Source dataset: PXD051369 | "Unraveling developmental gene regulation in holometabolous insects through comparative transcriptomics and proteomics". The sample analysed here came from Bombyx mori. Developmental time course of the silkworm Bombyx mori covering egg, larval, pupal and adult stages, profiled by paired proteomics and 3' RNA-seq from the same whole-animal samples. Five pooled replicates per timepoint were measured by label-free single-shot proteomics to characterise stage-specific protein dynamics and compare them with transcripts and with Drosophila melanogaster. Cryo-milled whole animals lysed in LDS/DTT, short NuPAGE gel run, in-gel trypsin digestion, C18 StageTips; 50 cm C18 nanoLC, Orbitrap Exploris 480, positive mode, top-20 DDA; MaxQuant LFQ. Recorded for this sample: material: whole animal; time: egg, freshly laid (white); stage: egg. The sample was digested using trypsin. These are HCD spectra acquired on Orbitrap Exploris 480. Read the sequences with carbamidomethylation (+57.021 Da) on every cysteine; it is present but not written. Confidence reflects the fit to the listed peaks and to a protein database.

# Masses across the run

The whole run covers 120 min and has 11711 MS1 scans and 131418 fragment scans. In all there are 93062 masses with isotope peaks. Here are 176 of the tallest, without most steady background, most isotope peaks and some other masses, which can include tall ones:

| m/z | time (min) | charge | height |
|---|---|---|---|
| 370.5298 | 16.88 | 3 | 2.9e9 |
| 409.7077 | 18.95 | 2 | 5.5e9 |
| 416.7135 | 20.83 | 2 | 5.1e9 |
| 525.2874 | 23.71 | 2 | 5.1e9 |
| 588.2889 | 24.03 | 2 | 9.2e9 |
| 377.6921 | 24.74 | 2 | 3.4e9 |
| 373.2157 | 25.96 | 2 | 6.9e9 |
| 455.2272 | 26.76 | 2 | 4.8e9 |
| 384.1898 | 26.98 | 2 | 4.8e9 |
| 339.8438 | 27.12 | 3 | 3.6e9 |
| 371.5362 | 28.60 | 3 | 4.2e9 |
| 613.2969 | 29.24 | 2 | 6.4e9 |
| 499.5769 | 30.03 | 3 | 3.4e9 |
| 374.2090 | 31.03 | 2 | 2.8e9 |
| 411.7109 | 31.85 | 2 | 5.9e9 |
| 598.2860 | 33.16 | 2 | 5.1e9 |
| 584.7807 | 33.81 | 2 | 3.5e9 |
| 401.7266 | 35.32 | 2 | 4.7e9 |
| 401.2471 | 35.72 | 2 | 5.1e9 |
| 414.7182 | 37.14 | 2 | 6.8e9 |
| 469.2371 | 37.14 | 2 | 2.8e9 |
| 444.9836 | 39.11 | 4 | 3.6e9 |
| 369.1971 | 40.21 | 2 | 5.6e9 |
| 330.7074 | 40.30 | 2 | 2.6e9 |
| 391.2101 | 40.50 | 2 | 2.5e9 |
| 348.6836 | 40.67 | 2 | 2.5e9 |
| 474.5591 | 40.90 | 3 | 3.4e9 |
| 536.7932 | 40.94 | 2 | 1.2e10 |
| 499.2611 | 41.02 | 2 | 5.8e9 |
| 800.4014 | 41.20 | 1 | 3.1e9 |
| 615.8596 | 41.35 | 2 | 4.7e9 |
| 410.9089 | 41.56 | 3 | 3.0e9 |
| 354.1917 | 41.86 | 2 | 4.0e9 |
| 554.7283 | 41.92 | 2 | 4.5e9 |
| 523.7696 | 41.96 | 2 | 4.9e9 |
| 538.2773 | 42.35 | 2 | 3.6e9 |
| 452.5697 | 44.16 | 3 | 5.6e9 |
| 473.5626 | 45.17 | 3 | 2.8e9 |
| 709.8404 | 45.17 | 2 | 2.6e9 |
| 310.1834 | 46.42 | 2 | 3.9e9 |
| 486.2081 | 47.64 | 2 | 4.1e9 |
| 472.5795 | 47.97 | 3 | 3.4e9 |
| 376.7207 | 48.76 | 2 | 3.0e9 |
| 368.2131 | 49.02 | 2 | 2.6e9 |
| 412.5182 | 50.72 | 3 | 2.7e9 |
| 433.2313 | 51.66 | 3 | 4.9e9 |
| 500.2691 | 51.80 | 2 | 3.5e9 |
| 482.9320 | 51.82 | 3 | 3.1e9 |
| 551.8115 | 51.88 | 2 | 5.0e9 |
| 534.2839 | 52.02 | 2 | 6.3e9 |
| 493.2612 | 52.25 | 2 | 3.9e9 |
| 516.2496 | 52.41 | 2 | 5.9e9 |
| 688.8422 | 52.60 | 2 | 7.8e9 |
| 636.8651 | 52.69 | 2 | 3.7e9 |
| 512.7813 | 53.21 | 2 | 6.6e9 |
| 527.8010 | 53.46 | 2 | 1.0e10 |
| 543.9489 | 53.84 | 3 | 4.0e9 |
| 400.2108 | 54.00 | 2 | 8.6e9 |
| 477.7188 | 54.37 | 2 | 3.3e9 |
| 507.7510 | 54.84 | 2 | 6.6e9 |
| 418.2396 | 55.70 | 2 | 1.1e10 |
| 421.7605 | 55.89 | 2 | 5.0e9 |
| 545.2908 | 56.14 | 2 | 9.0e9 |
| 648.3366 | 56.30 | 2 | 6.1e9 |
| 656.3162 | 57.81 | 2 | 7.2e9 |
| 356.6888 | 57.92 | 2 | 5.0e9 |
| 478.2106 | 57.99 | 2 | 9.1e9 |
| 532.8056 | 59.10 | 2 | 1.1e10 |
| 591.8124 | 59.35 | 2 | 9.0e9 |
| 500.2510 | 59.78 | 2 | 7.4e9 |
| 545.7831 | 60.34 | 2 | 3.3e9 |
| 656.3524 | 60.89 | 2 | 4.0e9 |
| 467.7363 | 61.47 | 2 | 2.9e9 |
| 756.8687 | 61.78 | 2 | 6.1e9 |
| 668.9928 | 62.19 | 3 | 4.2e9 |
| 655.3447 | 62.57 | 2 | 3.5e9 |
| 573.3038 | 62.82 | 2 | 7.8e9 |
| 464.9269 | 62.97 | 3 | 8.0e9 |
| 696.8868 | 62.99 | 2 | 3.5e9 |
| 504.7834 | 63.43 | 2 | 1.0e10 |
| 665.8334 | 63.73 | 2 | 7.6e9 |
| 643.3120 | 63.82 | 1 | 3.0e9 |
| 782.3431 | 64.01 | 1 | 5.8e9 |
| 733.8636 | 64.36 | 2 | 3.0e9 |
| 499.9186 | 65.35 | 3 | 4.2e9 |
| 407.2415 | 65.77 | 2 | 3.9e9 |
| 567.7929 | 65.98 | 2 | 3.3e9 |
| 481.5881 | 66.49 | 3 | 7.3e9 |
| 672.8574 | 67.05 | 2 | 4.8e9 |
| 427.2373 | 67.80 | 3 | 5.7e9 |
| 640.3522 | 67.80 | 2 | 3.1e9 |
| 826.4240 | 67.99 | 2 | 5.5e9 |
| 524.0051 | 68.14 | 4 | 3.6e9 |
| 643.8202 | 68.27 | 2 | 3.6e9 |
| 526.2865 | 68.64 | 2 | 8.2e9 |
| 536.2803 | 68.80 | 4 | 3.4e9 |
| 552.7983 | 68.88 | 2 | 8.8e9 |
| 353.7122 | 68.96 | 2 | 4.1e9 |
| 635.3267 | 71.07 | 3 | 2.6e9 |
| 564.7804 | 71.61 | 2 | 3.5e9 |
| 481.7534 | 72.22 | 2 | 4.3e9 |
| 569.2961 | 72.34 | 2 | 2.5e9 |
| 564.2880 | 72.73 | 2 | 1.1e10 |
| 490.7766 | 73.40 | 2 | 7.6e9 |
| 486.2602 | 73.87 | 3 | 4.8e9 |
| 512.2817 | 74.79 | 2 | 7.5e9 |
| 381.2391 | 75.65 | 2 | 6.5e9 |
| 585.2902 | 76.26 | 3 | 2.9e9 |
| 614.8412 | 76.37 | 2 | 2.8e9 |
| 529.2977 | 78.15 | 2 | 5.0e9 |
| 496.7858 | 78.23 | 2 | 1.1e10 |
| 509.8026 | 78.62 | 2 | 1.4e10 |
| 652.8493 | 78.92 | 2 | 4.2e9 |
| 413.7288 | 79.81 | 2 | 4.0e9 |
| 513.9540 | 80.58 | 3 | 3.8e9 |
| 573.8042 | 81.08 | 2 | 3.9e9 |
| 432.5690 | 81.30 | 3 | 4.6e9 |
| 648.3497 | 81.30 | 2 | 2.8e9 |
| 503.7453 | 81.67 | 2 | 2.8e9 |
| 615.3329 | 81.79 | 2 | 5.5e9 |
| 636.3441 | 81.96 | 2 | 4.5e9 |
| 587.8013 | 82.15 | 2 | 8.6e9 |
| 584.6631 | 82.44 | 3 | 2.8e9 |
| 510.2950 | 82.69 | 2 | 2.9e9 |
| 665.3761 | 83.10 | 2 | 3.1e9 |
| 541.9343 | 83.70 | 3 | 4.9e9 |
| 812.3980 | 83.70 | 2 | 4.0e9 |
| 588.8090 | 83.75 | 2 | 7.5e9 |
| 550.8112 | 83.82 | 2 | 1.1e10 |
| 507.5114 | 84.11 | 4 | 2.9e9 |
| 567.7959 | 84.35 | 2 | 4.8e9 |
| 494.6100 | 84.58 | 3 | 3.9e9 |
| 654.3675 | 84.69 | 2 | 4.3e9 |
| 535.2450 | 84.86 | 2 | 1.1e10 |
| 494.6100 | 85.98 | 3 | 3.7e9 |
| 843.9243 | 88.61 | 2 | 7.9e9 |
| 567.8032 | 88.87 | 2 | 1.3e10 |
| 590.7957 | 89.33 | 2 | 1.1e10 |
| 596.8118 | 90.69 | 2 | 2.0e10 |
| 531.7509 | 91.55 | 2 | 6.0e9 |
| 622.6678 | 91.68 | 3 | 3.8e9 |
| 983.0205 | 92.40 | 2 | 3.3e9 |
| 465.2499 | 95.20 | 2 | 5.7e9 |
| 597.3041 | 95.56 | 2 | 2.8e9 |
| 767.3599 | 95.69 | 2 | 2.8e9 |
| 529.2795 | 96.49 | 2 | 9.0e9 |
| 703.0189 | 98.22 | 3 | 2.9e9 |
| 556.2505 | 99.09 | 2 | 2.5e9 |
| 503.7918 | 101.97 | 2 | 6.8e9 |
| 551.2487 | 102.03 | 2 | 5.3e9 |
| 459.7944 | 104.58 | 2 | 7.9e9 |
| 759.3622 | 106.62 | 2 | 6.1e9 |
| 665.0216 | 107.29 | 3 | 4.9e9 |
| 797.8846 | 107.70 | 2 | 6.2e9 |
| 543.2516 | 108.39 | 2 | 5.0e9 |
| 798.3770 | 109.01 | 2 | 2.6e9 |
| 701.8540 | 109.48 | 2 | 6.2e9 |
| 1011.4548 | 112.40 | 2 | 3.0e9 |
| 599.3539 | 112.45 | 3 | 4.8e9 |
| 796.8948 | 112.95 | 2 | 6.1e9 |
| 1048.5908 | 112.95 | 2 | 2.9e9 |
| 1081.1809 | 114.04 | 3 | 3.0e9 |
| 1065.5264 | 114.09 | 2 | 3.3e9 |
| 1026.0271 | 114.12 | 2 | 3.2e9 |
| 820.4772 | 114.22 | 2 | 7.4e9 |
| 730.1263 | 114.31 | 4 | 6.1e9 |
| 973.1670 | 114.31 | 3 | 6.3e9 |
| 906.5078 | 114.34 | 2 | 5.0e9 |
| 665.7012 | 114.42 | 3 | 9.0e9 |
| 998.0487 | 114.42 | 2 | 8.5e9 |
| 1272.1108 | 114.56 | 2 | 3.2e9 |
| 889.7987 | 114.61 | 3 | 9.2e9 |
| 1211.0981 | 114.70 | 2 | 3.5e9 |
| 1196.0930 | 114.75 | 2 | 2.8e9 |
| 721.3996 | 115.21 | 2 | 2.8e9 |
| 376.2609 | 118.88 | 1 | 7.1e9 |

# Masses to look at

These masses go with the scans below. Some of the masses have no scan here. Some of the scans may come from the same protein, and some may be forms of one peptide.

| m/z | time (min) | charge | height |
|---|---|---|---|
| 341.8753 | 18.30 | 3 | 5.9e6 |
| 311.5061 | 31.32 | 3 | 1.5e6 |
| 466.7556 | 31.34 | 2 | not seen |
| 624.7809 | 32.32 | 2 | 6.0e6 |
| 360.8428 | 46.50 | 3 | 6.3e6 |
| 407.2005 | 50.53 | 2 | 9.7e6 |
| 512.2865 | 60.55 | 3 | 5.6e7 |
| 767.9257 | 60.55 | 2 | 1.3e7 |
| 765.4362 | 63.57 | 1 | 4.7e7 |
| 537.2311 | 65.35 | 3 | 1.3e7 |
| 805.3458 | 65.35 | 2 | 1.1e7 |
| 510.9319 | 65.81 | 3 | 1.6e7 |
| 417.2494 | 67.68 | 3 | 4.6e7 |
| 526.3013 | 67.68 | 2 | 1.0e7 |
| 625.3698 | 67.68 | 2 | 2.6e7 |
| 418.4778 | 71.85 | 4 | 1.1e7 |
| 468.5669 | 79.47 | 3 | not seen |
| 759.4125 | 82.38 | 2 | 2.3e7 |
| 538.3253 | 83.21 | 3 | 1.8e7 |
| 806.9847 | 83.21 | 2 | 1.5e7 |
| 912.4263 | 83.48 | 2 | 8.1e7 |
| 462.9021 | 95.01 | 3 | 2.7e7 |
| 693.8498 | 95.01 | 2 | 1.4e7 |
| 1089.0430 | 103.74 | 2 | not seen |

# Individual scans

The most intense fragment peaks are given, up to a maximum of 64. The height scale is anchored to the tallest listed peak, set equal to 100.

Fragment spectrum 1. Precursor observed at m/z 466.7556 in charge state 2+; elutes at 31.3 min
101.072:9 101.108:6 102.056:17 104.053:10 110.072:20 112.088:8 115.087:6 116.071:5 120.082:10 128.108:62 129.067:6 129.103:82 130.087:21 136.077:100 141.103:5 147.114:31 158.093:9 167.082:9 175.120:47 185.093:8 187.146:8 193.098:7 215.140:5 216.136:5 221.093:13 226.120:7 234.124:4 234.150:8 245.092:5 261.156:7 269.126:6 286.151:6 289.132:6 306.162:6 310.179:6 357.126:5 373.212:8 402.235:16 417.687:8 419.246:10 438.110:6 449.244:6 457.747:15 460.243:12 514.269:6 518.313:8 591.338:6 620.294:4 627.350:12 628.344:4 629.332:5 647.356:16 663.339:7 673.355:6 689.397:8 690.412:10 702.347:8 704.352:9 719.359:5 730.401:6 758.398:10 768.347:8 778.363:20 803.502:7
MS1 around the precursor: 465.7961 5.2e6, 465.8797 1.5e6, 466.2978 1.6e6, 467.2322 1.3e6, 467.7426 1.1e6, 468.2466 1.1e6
Annotated peaks:
175.120,y1
102.056,a1
402.235,y6 2+
647.356,y5
457.747,prec-H2O 2+
627.350,b5
419.246,y3
758.398,b6
104.053,immonium M
158.093,y1-NH3
112.088,immonium R-NH3
518.313,y4
514.269,b4
289.132,y2-NH3
730.401,a6
306.162,y2
269.126,b2-NH3
286.151,b2
Proposed peptide: EREVIMR
Probability: 99%

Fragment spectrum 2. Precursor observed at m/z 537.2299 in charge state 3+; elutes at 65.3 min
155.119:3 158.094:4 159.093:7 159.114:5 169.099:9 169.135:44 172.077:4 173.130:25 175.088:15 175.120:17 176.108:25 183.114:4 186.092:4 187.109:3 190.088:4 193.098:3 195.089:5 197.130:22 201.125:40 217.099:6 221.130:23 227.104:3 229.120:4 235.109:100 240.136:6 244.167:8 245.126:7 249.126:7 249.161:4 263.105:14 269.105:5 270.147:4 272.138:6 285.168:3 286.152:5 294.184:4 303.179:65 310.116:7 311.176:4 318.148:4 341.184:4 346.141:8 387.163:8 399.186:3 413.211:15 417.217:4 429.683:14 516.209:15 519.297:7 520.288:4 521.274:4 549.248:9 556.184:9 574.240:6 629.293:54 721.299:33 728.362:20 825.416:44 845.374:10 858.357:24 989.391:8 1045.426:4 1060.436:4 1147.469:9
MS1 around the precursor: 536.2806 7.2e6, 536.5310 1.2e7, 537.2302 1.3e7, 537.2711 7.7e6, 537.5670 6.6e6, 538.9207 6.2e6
Annotated peaks:
235.109,a2
303.179,y2
721.299,y6
858.357,y7
175.120,y1
429.683,y7 2+
263.105,b2
549.248,y4
1147.469,y10
346.141,b3-H2O
989.391,y8
310.116,HGD internal
574.240,y10 2+
286.152,y2-NH3
158.094,y1-NH3
1060.436,y9
285.168,y2-H2O
Proposed peptide: DFTVSAMHGDMDQR
Probability: 99%

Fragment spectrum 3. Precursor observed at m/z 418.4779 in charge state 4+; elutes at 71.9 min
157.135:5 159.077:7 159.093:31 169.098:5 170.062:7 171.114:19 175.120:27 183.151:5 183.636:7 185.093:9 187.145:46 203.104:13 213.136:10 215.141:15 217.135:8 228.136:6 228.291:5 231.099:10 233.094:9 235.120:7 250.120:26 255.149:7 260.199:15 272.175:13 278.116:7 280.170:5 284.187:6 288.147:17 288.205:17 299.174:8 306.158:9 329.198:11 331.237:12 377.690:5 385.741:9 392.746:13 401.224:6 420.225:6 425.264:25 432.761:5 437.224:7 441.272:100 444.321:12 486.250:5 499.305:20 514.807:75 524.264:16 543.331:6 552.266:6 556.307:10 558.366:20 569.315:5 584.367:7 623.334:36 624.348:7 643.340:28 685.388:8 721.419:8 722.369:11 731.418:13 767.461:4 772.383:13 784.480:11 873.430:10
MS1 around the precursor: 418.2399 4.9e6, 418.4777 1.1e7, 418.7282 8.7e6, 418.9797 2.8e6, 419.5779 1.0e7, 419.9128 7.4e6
Annotated peaks:
159.093,immonium W
643.340,y5
175.120,y1
425.264,y3
499.305,b4
288.205,y2
772.383,y6
873.430,y7
556.307,y4
213.136,y3 2+
685.388,b5
437.224,y7 2+
183.636,b3-H2O 2+
401.224,WLT internal
377.690,y6-H2O 2+
Proposed peptide: RKVDWLTESMHLR
Probability: 99%

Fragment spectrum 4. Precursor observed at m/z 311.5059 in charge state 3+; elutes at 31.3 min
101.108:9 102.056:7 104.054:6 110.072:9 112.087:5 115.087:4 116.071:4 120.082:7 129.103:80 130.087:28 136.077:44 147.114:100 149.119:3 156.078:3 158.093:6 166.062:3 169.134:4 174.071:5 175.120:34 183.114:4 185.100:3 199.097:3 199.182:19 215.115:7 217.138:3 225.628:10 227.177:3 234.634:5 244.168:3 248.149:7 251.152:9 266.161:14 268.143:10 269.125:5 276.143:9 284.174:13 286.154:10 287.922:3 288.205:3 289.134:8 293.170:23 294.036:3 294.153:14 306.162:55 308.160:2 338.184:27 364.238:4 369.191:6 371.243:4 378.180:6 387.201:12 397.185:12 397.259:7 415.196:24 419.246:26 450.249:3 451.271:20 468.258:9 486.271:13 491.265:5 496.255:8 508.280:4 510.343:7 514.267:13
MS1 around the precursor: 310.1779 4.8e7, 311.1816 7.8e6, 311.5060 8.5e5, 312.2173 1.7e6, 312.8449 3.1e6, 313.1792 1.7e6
The same neutral mass as scan 1, at another charge and at about the same time. The peaks in common include scan 1's b2, b4, y1, y2 and y3.
Annotated peaks:
306.162,y2
175.120,y1
419.246,y3
415.196,b3
514.267,b4
486.271,a4
397.185,b3-H2O
387.201,a3
286.154,b2
268.143,b2-H2O
289.134,y2-NH3
496.255,b4-H2O
102.056,a1
158.093,y1-NH3
104.054,immonium M
269.125,b2-NH3
112.087,immonium R-NH3
199.097,b3-H2O 2+
Proposed peptide: EREVIMR
Probability: 99%

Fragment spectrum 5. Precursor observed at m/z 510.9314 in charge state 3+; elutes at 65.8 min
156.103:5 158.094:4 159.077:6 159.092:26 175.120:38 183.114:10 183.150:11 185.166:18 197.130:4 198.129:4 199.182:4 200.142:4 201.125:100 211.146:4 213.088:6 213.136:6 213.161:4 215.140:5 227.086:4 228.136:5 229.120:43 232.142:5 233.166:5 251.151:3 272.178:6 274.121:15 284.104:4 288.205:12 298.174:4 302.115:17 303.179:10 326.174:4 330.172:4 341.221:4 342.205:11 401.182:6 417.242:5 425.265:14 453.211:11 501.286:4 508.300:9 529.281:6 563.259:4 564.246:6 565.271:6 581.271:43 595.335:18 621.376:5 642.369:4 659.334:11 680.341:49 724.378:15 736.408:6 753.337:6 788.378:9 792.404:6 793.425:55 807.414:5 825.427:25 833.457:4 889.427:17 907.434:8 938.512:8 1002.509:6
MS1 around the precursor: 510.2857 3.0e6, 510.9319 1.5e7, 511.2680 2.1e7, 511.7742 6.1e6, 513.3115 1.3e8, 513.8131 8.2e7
Compared with scan 3, the neutral mass is about 140.11 Da lighter. The peaks in common include scan 3's y1, y2, y3 and y3 2+.
Annotated peaks:
175.120,y1
159.092,immonium W
825.427,y7-CH4SO
595.335,y5-CH4SO
889.427,y7
724.378,y6-CH4SO
425.265,y3
288.205,y2
659.334,y5
508.300,y4-CH4SO
788.378,y6
938.512,y8-CH4SO
529.281,b4
1002.509,y8
213.136,y3 2+
401.182,VDW internal
326.174,b3-NH3
642.369,b5
211.146,b2-NH3
158.094,y1-NH3
501.286,a4
330.172,y5 2+
298.174,y5-CH4SO 2+
Proposed peptide: KVDWLTESM(ox)HLR
Probability: 99%

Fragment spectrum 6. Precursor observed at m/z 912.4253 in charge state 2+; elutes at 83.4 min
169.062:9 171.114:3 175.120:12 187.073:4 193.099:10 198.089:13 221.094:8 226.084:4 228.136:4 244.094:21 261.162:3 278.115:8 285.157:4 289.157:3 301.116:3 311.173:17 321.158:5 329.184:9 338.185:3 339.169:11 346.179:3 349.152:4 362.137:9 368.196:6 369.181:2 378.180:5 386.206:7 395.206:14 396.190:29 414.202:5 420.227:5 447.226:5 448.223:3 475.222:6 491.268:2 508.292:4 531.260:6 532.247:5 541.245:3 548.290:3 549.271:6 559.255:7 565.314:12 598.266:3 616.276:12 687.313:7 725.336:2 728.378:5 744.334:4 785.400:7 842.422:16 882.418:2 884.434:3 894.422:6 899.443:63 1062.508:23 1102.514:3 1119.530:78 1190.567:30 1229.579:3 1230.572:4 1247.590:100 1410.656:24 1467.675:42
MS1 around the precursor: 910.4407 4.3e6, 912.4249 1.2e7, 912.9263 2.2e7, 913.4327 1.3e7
Annotated peaks: no assignments
Proposed peptide: no peptide assigned

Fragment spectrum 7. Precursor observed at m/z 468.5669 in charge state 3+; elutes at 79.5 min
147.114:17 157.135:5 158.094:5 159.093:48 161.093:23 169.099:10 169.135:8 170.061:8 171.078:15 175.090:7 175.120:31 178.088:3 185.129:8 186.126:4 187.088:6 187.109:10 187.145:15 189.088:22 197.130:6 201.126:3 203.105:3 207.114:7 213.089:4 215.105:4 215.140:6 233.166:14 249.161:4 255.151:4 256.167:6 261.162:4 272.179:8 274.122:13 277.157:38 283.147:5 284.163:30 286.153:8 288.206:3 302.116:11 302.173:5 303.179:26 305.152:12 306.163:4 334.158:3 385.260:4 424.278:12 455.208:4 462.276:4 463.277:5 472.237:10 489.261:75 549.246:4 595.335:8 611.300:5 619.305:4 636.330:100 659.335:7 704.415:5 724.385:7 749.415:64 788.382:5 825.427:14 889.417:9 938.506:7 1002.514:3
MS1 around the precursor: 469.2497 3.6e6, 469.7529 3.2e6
Annotated peaks:
159.093,immonium W
175.120,y1
825.427,y7-CH4SO
187.109,a2
889.417,y7
595.335,y5-CH4SO
724.385,y6-CH4SO
659.335,y5
158.094,y1-NH3
788.382,y6
215.105,b2
549.246,b9-H2O 2+
288.206,y2
1002.514,y8
Proposed peptide: VDWLTESM(ox)HLR picked at isotope +1
Probability: 75%

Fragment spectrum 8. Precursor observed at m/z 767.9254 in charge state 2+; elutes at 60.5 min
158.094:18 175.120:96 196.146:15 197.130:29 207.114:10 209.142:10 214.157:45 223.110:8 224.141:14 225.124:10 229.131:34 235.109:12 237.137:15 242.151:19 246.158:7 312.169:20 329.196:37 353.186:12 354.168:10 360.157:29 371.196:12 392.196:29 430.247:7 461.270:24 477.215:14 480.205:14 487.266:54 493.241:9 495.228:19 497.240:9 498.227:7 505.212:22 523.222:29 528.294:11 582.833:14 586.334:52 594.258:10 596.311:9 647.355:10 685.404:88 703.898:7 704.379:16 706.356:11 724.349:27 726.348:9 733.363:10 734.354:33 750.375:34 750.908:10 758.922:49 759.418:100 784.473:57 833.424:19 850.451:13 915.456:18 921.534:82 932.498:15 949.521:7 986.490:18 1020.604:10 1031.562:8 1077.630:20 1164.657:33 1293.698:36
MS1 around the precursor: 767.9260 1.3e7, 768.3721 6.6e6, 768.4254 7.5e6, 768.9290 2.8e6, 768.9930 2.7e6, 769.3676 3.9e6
Annotated peaks:
759.418,prec-NH3 2+
175.120,y1
685.404,y7
921.534,y9
784.473,y8
487.266,y5
586.334,y6
758.922,prec-H2O 2+
214.157,a2
329.196,y3
1293.698,y13
734.354,b7-NH3
1164.657,y12
461.270,y9 2+
312.169,y3-NH3
1077.630,y11
242.151,b2
833.424,b8-NH3
158.094,y1-NH3
932.498,b9-NH3
237.137,VH internal
582.833,y12 2+
224.141,b2-H2O
850.451,b8
353.186,b3-H2O
371.196,b3
225.124,b2-NH3
1020.604,y10
354.168,b3-NH3
733.363,b7-H2O
647.355,y13 2+
209.142,VH-CO internal
596.311,b6-H2O
497.240,b5-H2O
1031.562,b10-NH3
949.521,b9
430.247,y4
498.227,b5-NH3
703.898,y14 2+
Proposed peptide: QLESGVHVVVGTPGR
Probability: 99%

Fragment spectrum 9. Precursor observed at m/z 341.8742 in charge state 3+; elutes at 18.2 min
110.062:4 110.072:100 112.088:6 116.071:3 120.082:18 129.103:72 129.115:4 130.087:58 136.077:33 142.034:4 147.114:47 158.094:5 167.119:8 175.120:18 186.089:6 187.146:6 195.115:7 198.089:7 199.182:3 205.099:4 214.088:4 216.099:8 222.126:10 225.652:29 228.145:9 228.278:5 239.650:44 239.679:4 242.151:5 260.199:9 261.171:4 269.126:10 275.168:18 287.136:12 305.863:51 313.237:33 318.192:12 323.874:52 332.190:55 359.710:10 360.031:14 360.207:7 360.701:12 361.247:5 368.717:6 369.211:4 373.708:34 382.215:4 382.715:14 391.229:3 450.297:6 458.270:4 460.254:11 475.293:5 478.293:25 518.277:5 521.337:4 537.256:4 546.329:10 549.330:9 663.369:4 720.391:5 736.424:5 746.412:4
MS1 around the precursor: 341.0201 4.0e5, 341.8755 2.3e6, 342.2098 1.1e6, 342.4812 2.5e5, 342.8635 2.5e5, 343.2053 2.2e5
Annotated peaks:
110.072,immonium H
129.103,y1-H2O
130.087,y1-NH3
332.190,b6 2+
147.114,y1
239.650,b4 2+
373.708,b7-H2O 2+
313.237,a3
478.293,b4
275.168,b5 2+
382.715,b7 2+
287.136,ANT internal
546.329,y5
269.126,ANT-H2O internal
260.199,y2
549.330,b5
228.145,b2
216.099,NT internal
198.089,NT-H2O internal
186.089,AN internal
450.297,a4
112.088,immonium R-NH3
158.094,AN-CO internal
475.293,y4
361.247,y3
746.412,b7-H2O
129.115,a1
663.369,b6
521.337,a5
Proposed peptide: RALHANTIK
Probability: 99%

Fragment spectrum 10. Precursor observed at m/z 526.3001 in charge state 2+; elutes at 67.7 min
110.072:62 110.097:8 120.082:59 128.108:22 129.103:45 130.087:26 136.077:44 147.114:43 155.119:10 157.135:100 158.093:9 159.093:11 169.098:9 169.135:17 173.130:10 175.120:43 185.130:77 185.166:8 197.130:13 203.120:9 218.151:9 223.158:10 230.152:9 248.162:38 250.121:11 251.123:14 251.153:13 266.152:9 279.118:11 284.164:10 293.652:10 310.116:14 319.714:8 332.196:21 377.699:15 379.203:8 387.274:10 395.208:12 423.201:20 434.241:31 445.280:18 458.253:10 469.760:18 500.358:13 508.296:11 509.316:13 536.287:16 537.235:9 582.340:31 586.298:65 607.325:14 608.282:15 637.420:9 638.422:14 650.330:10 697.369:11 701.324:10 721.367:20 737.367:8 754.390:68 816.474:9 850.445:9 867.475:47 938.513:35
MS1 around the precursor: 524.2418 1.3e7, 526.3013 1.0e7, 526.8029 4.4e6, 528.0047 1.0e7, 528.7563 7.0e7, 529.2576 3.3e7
Annotated peaks:
157.135,a2
185.130,b2
754.390,y7
110.072,immonium H
867.475,y8
129.103,y1-H2O
147.114,y1
938.513,y9
434.241,y8 2+
582.340,y5
130.087,y1-NH3
332.196,y3
423.201,LGDH internal
469.760,y9 2+
445.280,y4
377.699,y7 2+
310.116,GDH internal
607.325,b6
251.153,HL internal
697.369,y6
223.158,HL-CO internal
218.151,y2
850.445,y8-NH3
737.367,y7-NH3
Proposed peptide: IALGDHLNAK
Probability: 99%

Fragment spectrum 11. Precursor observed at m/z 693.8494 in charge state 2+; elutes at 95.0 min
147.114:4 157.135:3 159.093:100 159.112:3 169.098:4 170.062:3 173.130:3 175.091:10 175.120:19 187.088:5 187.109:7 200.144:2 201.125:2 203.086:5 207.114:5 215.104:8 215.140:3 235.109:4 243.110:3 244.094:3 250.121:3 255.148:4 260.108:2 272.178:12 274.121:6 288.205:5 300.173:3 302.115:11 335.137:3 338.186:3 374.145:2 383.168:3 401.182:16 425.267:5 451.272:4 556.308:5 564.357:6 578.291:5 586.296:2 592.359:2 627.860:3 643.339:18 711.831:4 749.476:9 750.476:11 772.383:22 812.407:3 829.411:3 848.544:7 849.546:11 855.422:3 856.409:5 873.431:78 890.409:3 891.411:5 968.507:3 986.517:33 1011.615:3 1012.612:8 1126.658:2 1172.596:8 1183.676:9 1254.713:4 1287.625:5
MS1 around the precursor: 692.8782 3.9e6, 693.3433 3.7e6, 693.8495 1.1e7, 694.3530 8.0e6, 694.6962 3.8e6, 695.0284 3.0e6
Compared with scan 3, the neutral mass is about 284.20 Da lighter. Shared peaks include scan 3's y1, y2, y3, y4, y5, y6 and y7. Shifted by that mass: that scan's b4 to 215.104 (b2 here), b5 to 401.182 (b3 here).
Annotated peaks:
159.093,immonium W
873.431,y7
986.517,y8
772.383,y6
175.120,y1
643.339,y5
401.182,b3
272.178,WL-CO internal
302.115,DW internal
215.104,b2
1172.596,y9
187.109,a2
274.121,DW-CO internal
425.267,y3
1287.625,y10
288.205,y2
556.308,y4
856.409,y7-NH3
578.291,y9-NH3 2+
968.507,y8-H2O
300.173,WL internal
855.422,y7-H2O
215.140,LT internal
Proposed peptide: VDWLTESMHLR
Probability: 99%

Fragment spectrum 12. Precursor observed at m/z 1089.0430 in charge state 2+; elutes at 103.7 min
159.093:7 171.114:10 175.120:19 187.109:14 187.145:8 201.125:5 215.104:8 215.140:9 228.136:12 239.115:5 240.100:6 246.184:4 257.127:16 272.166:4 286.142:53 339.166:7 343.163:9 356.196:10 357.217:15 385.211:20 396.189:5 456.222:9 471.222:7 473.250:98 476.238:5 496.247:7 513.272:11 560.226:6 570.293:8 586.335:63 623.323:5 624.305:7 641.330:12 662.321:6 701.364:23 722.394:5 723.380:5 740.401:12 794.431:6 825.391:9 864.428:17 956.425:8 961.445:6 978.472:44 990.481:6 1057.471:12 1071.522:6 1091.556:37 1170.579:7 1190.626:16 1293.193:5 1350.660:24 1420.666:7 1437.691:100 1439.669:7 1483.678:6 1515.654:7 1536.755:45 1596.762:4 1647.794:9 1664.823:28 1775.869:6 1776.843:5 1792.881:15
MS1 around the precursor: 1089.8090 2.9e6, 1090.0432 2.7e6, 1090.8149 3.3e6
Annotated peaks:
1437.691,y12
473.250,y4
586.335,y5
286.142,b3
1536.755,y13
978.472,y8
1091.556,y9
1664.823,y14
1350.660,y11
701.364,y6
385.211,b4
175.120,y1
864.428,y7
257.127,QQ internal
1190.626,y10
1792.881,y15
357.217,a4
187.109,VS internal
228.136,VQ internal
740.401,b7
641.330,b6
513.272,b5
356.196,VQQ internal
171.114,b2
456.222,y4-NH3
1647.794,y14-NH3
343.163,DVQ internal
215.104,DV internal
624.305,b6-NH3
1420.666,y12-NH3
471.222,DVQQ internal
496.247,b5-NH3
961.445,y8-NH3
623.323,b6-H2O
722.394,b7-H2O
723.380,b7-NH3
Proposed peptide: GIDVQQVSCVINYDLPSNR
Probability: 99%

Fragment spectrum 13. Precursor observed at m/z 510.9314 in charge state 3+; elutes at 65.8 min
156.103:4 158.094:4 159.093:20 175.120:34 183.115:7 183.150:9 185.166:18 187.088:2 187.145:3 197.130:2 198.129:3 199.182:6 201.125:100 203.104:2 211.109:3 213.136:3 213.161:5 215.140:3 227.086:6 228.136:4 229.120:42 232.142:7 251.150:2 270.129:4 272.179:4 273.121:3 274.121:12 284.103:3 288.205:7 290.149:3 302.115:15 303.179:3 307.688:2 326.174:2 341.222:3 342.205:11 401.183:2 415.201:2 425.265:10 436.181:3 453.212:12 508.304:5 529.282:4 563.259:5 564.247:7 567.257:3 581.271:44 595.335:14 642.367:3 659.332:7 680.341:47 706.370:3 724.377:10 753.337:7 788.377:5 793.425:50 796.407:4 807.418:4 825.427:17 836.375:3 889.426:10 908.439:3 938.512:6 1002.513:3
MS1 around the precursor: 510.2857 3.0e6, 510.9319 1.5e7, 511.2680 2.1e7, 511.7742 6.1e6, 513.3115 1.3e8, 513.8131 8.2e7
The same precursor as scan 5 and at about the same time. Shared peaks include scan 5's y1, y2, y3, y3 2+, y5, y6, y7 and y8.
Annotated peaks:
175.120,y1
159.093,immonium W
825.427,y7-CH4SO
595.335,y5-CH4SO
724.377,y6-CH4SO
425.265,y3
889.426,y7
659.332,y5
288.205,y2
938.512,y8-CH4SO
788.377,y6
508.304,y4-CH4SO
529.282,b4
158.094,y1-NH3
213.136,y3 2+
642.367,b5
1002.513,y8
326.174,b3-NH3
Proposed peptide: KVDWLTESM(ox)HLR
Probability: 99%

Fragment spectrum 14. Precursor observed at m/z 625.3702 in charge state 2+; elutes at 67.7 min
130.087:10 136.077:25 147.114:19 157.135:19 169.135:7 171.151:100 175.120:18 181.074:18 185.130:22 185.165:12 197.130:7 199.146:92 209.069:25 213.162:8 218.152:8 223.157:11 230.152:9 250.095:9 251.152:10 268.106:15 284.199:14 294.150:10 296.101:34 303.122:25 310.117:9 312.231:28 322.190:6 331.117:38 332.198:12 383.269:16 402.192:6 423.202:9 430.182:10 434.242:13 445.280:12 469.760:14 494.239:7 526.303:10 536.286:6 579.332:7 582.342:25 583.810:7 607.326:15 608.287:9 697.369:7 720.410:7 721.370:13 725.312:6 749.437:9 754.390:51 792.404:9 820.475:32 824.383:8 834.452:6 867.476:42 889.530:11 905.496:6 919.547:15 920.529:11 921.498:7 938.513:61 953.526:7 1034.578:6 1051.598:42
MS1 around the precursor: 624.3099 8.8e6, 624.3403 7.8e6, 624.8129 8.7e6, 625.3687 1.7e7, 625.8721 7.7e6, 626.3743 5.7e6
Compared with scan 10, the neutral mass is about 198.14 Da heavier. The two peak together, so the shorter may have broken off the longer in the ion source. Recurring here: scan 10's y4, y5, y6, y7, y8, y8 2+, y9 and y9 2+. Moved by the same mass: scan 10's b2 to 383.269 (b4 here).
Annotated peaks:
171.151,a2
199.146,b2
938.513,y9
754.390,y7
867.476,y8
1051.598,y10
312.231,b3
582.342,y5
185.130,IA internal
147.114,y1
157.135,IA-CO internal
383.269,b4
469.760,y9 2+
284.199,VIA internal
434.242,y8 2+
185.165,VI-CO internal
332.198,y3
445.280,y4
223.157,HL-CO internal
130.087,y1-NH3
251.152,HL internal
526.303,y10 2+
423.202,LGDH internal
310.117,GDH internal
213.162,VI internal
218.152,y2
697.369,y6
1034.578,y10-NH3
Proposed peptide: VVIALGDHLNAK
Probability: 99%

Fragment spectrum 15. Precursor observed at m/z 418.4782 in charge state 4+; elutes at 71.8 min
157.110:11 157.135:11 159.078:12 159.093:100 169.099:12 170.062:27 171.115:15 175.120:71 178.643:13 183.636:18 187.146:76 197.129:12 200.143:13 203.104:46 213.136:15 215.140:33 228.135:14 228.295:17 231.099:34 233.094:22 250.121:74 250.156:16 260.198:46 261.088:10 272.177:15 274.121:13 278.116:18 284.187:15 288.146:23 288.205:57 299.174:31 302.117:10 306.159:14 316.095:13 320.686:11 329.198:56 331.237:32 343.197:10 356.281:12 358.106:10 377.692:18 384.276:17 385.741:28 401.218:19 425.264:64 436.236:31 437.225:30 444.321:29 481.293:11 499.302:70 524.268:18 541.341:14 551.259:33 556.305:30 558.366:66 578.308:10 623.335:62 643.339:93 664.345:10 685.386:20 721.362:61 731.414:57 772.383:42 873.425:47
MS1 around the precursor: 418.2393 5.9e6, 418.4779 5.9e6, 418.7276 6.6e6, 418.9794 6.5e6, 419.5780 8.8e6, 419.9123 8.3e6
Same precursor as scan 3 and at about the same time. Recurring here: scan 3's y2, y3, y3 2+, y4, y5, y6, y7 and y7 2+.
Annotated peaks:
159.093,immonium W
643.339,y5
175.120,y1
499.302,b4
425.264,y3
288.205,y2
873.425,y7
772.383,y6
556.305,y4
437.225,y7 2+
685.386,b5
401.218,WLT internal
377.692,y6-H2O 2+
183.636,b3-H2O 2+
384.276,b3
250.156,b4 2+
213.136,y3 2+
356.281,a3
481.293,b4-H2O
157.110,y1-H2O
343.197,b5 2+
Proposed peptide: RKVDWLTESMHLR
Probability: 99%

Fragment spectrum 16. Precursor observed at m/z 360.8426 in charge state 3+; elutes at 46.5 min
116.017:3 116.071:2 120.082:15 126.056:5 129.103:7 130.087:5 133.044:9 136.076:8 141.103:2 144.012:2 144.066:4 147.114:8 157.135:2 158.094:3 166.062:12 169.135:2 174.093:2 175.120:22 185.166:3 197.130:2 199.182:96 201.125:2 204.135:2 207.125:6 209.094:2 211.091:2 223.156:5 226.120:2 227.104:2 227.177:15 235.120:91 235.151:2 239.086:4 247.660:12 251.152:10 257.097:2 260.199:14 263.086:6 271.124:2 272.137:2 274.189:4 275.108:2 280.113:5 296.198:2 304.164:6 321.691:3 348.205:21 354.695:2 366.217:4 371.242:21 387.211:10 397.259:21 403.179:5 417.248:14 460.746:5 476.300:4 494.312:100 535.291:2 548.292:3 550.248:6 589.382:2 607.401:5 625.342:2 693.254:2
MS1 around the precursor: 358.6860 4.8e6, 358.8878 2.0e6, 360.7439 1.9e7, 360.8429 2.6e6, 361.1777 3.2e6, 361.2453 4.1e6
Annotated peaks:
175.120,y1
371.242,y3
120.082,immonium F
387.211,y6 2+
133.044,a1
550.248,FMRD internal
280.113,a2
460.746,y7 2+
403.179,MRD internal
274.189,y2
158.094,y1-NH3
321.691,y5 2+
625.342,y5-NH3
693.254,b5-NH3
Proposed peptide: CFMRDPVR
Probability: 99%

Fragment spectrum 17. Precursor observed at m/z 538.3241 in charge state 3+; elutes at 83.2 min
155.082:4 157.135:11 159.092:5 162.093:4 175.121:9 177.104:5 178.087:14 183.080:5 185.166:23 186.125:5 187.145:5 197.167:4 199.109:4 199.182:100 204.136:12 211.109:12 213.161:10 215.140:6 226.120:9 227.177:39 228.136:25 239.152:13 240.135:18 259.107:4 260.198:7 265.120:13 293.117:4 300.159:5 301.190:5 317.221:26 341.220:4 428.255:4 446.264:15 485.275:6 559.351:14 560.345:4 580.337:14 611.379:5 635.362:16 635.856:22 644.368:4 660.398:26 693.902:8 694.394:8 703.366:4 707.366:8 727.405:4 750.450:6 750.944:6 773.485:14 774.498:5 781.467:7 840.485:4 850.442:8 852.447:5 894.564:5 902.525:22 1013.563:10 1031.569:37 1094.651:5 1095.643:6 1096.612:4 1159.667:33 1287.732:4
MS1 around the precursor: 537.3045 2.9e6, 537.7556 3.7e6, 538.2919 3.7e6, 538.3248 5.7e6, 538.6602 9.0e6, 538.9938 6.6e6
Annotated peaks:
199.182,a2
227.177,b2
1031.569,y9
1159.667,y10
317.221,y3
660.398,y6
228.136,VQ internal
185.166,LV-CO internal
635.856,y11-NH3 2+
902.525,y8
635.362,y11-H2O 2+
446.264,y4
559.351,y5
580.337,y10 2+
773.485,y7
1013.563,y9-H2O
213.161,LV internal
693.902,y12 2+
260.198,y2
485.275,VQKE internal
215.140,LT internal
750.450,y13 2+
300.159,LEG internal
187.145,LT-CO internal
644.368,y11 2+
1287.732,y11
341.220,LVQ internal
840.485,b7
428.255,y4-H2O
Proposed peptide: ILVQKEELTLEGIK
Probability: 99%

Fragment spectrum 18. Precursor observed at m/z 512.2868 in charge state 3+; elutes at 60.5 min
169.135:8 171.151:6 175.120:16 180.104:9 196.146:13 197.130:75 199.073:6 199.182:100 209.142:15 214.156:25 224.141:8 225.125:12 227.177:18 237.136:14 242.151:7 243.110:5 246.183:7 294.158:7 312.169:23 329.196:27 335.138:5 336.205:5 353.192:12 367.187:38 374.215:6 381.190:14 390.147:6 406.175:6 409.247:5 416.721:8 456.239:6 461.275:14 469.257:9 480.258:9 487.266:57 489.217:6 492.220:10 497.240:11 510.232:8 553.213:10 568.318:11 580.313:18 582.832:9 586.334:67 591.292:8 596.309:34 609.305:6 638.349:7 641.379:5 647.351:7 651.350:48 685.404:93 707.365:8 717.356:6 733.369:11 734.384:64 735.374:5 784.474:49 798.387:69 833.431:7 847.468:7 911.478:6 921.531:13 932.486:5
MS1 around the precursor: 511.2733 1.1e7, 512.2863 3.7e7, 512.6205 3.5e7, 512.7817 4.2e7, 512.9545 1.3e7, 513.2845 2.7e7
The same neutral mass as scan 8, in a different charge state and at about the same time. Recurring here: that scan's y5, y6, y7, y8, y9, y9 2+, y12 2+ and y13 2+.
Annotated peaks:
685.404,y7
586.334,y6
487.266,y5
784.474,y8
367.187,b7-H2O 2+
596.309,b6-H2O
329.196,y3
214.156,a2
312.169,y3-NH3
175.120,y1
209.142,VH-CO internal
381.190,SGVH internal
237.136,VH internal
461.275,y9 2+
921.531,y9
225.125,b2-NH3
497.240,b5-H2O
568.318,y6-H2O
733.369,b7-H2O
469.257,y5-H2O
582.832,y12 2+
416.721,b8-H2O 2+
224.141,b2-H2O
294.158,GVH internal
647.351,y13 2+
638.349,y13-H2O 2+
242.151,b2
932.486,b9-NH3
336.205,VHV internal
Proposed peptide: QLESGVHVVVGTPGR
Probability: 99%
Further peaks fit a co-eluting peptide: LIM(ox)AGNYVK (2+), giving b2 227.177, y2 246.183, b3 374.215, y3 409.247, y5 580.313, y6 651.350, y7 798.387

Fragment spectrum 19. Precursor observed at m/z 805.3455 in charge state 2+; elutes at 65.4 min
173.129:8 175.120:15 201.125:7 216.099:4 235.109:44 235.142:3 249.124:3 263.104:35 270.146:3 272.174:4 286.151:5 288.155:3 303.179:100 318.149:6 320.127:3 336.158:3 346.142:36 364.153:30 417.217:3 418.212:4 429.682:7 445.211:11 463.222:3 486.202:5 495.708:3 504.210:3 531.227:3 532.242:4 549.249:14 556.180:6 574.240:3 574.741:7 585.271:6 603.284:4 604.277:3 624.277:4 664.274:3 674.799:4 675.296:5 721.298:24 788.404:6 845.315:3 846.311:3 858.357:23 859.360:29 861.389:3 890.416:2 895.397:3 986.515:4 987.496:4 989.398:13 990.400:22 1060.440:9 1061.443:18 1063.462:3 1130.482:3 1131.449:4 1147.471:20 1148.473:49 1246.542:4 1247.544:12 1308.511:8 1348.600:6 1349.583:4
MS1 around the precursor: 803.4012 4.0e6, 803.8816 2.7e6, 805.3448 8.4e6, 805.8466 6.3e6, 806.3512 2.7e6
Same neutral mass as scan 2, in a different charge state and at about the same time. Recurring here: that scan's y4, y6, y7, y7 2+, y8, y9, y10 and y10 2+.
Annotated peaks:
303.179,y2
235.109,a2
346.142,b3-H2O
263.104,b2
364.153,b3
721.298,y6
858.357,y7
1147.471,y10
1061.443,b10
175.120,y1
549.249,y4
989.398,y8
445.211,b4-H2O
1060.440,y9
173.129,TV-CO internal
429.682,y7 2+
201.125,TV internal
486.202,y8-H2O 2+
286.151,y2-NH3
1246.542,y11
603.284,b6-H2O
532.242,b5-H2O
664.274,y5
574.240,y10 2+
336.158,a3
531.227,b10 2+
463.222,b4
249.124,FT internal
Proposed peptide: DFTVSAMHGDMDQR
Probability: 99%

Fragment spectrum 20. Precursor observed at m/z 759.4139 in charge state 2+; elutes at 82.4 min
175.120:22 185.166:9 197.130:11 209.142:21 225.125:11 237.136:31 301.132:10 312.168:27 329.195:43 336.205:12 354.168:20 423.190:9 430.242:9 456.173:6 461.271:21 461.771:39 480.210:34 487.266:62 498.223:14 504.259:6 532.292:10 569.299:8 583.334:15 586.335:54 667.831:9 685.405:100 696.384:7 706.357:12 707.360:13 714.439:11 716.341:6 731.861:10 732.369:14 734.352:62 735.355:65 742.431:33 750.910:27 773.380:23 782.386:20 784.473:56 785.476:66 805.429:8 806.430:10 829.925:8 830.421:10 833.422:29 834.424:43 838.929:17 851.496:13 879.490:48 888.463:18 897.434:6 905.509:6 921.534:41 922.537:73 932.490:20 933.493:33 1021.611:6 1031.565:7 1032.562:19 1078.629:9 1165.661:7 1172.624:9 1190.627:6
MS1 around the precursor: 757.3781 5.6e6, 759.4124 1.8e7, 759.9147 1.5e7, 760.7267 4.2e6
Against scan 8, the neutral mass is about 17.02 Da lighter. Recurring here: scan 8's y3, y4, y5, y6, y7, y8, y9 and y9 2+. Shifted by that mass: scan 8's b2 to 225.125, b3 to 354.168, b8 to 833.422, b9 to 932.490.
Annotated peaks:
685.405,y7
487.266,y5
734.352,b7
784.473,y8
586.335,y6
329.195,y3
921.534,y9
480.210,b5-H2O
237.136,VH internal
833.422,b8
312.168,y3-NH3
175.120,y1
209.142,VH-CO internal
461.271,y9 2+
932.490,b9
354.168,b3
498.223,b5
706.357,a7
336.205,VHV internal
197.130,a2
225.125,b2
423.190,b4-H2O
430.242,y4
805.429,a8
1031.565,b10
716.341,b7-H2O
Proposed peptide: (pyro)-QLESGVHVVVGTPGR
Probability: 99%

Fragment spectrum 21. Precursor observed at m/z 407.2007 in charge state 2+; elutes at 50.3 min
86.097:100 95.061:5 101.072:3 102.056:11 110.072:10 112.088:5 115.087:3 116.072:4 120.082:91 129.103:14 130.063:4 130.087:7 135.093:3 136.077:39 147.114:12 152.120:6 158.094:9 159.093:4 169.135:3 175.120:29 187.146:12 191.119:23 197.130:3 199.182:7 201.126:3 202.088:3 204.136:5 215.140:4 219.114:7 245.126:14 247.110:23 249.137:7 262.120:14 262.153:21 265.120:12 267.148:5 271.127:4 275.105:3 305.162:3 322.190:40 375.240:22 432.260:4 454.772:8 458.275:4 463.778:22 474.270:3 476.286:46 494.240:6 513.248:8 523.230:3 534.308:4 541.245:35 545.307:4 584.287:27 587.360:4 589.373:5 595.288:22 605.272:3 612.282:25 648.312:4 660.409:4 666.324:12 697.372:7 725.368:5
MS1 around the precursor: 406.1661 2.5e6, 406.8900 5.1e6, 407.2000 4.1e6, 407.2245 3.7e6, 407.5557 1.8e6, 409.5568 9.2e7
Annotated peaks:
120.082,immonium F
322.190,y2
175.120,y1
191.119,a2
595.288,y5
666.324,y6
158.094,y1-NH3
219.114,b2
494.240,y4
112.088,immonium R-NH3
648.312,y6-H2O
305.162,y2-NH3
Proposed peptide: FATGDFR
Probability: 98%

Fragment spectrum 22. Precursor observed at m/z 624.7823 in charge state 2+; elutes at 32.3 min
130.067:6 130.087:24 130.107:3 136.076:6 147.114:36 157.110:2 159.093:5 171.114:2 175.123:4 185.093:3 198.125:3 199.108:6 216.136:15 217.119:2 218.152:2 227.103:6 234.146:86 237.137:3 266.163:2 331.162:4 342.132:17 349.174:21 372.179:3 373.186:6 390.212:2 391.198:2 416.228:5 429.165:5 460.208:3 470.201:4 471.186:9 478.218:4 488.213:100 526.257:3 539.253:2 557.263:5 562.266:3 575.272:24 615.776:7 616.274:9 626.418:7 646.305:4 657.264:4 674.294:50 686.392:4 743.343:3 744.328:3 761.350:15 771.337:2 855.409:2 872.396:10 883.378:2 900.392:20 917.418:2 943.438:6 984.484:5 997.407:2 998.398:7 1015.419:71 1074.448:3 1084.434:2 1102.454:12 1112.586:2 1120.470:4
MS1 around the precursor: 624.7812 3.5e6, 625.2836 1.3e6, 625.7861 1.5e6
Annotated peaks:
488.213,b4
234.146,y2
1015.419,b8
674.294,b5
147.114,y1
575.272,y5
130.087,y1-NH3
349.174,y3
900.392,b7
342.132,PED internal
216.136,y2-H2O
761.350,y6
1102.454,b9
872.396,a7
616.274,prec-NH3 2+
471.186,b4-NH3
615.776,prec-H2O 2+
998.398,b8-NH3
199.108,PE-CO internal
373.186,b3
227.103,PE internal
159.093,immonium W
557.263,y5-H2O
429.165,PEDS internal
657.264,b5-NH3
331.162,y3-H2O
478.218,y4
470.201,b4-H2O
744.328,y6-NH3
460.208,y4-H2O
743.343,y6-H2O
1074.448,y9-H2O
1084.434,b9-H2O
217.119,y2-NH3
997.407,b8-H2O
Proposed peptide: RSEDWPEDSK
Probability: 99%

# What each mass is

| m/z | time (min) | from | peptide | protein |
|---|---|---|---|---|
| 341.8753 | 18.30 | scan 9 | RALHANTIK | Eukaryotic initiation factor 4A (Q1HPW2) |
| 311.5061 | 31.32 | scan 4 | EREVIMR | Eukaryotic initiation factor 4A (Q1HPW2) |
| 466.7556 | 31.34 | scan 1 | EREVIMR | Eukaryotic initiation factor 4A (Q1HPW2) |
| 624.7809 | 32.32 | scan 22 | RSEDWPEDSK | Eukaryotic initiation factor 4A (Q1HPW2) |
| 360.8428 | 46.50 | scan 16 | CFMRDPVR | Eukaryotic initiation factor 4A (Q1HPW2) |
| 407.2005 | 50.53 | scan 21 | FATGDFR | WD repeat-containing protein 92 (A0A8R2AJV3) |
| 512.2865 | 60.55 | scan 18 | QLESGVHVVVGTPGR | Eukaryotic initiation factor 4A (Q1HPW2) |
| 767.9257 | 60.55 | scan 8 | QLESGVHVVVGTPGR | Eukaryotic initiation factor 4A (Q1HPW2) |
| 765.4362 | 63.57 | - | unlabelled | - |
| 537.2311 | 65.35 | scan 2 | DFTVSAMHGDMDQR | Eukaryotic initiation factor 4A (Q1HPW2) |
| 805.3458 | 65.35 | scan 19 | DFTVSAMHGDMDQR | Eukaryotic initiation factor 4A (Q1HPW2) |
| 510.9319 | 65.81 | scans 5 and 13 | KVDWLTESM(ox)HLR | Eukaryotic initiation factor 4A (Q1HPW2) |
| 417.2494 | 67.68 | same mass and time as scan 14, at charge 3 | VVIALGDHLNAK | Eukaryotic initiation factor 4A (Q1HPW2) |
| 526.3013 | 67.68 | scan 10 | IALGDHLNAK | Eukaryotic initiation factor 4A (Q1HPW2) |
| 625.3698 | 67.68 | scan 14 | VVIALGDHLNAK | Eukaryotic initiation factor 4A (Q1HPW2) |
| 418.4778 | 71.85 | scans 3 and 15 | RKVDWLTESMHLR | Eukaryotic initiation factor 4A (Q1HPW2) |
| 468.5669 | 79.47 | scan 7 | VDWLTESM(ox)HLR picked at isotope +1 (uncertain) | Eukaryotic initiation factor 4A (Q1HPW2), if the peptide is right |
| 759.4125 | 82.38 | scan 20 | (pyro)-QLESGVHVVVGTPGR | Eukaryotic initiation factor 4A (Q1HPW2) |
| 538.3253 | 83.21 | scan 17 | ILVQKEELTLEGIK | Eukaryotic initiation factor 4A (Q1HPW2) |
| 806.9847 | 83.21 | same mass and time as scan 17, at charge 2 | ILVQKEELTLEGIK | Eukaryotic initiation factor 4A (Q1HPW2) |
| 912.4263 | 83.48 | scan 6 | unlabelled | - |
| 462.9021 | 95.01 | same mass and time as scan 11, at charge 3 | VDWLTESMHLR | Eukaryotic initiation factor 4A (Q1HPW2) |
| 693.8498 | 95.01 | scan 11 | VDWLTESMHLR | Eukaryotic initiation factor 4A (Q1HPW2) |
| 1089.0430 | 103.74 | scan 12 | GIDVQQVSCVINYDLPSNR | Eukaryotic initiation factor 4A (Q1HPW2) |

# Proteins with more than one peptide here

- Scans 1, 2, 3, 4, 5, 8, 9, 10, 11, 12, 13, 14, 15, 16, 17, 18, 19, 20 and 22: 13 peptides of Eukaryotic initiation factor 4A (692781, Q1HPW2). These scans cover residues 8-17, 134-145, 161-175, 183-191, 240-261, 297-330 and 349-367 of its 420 residues. Scan 7 may belong here too.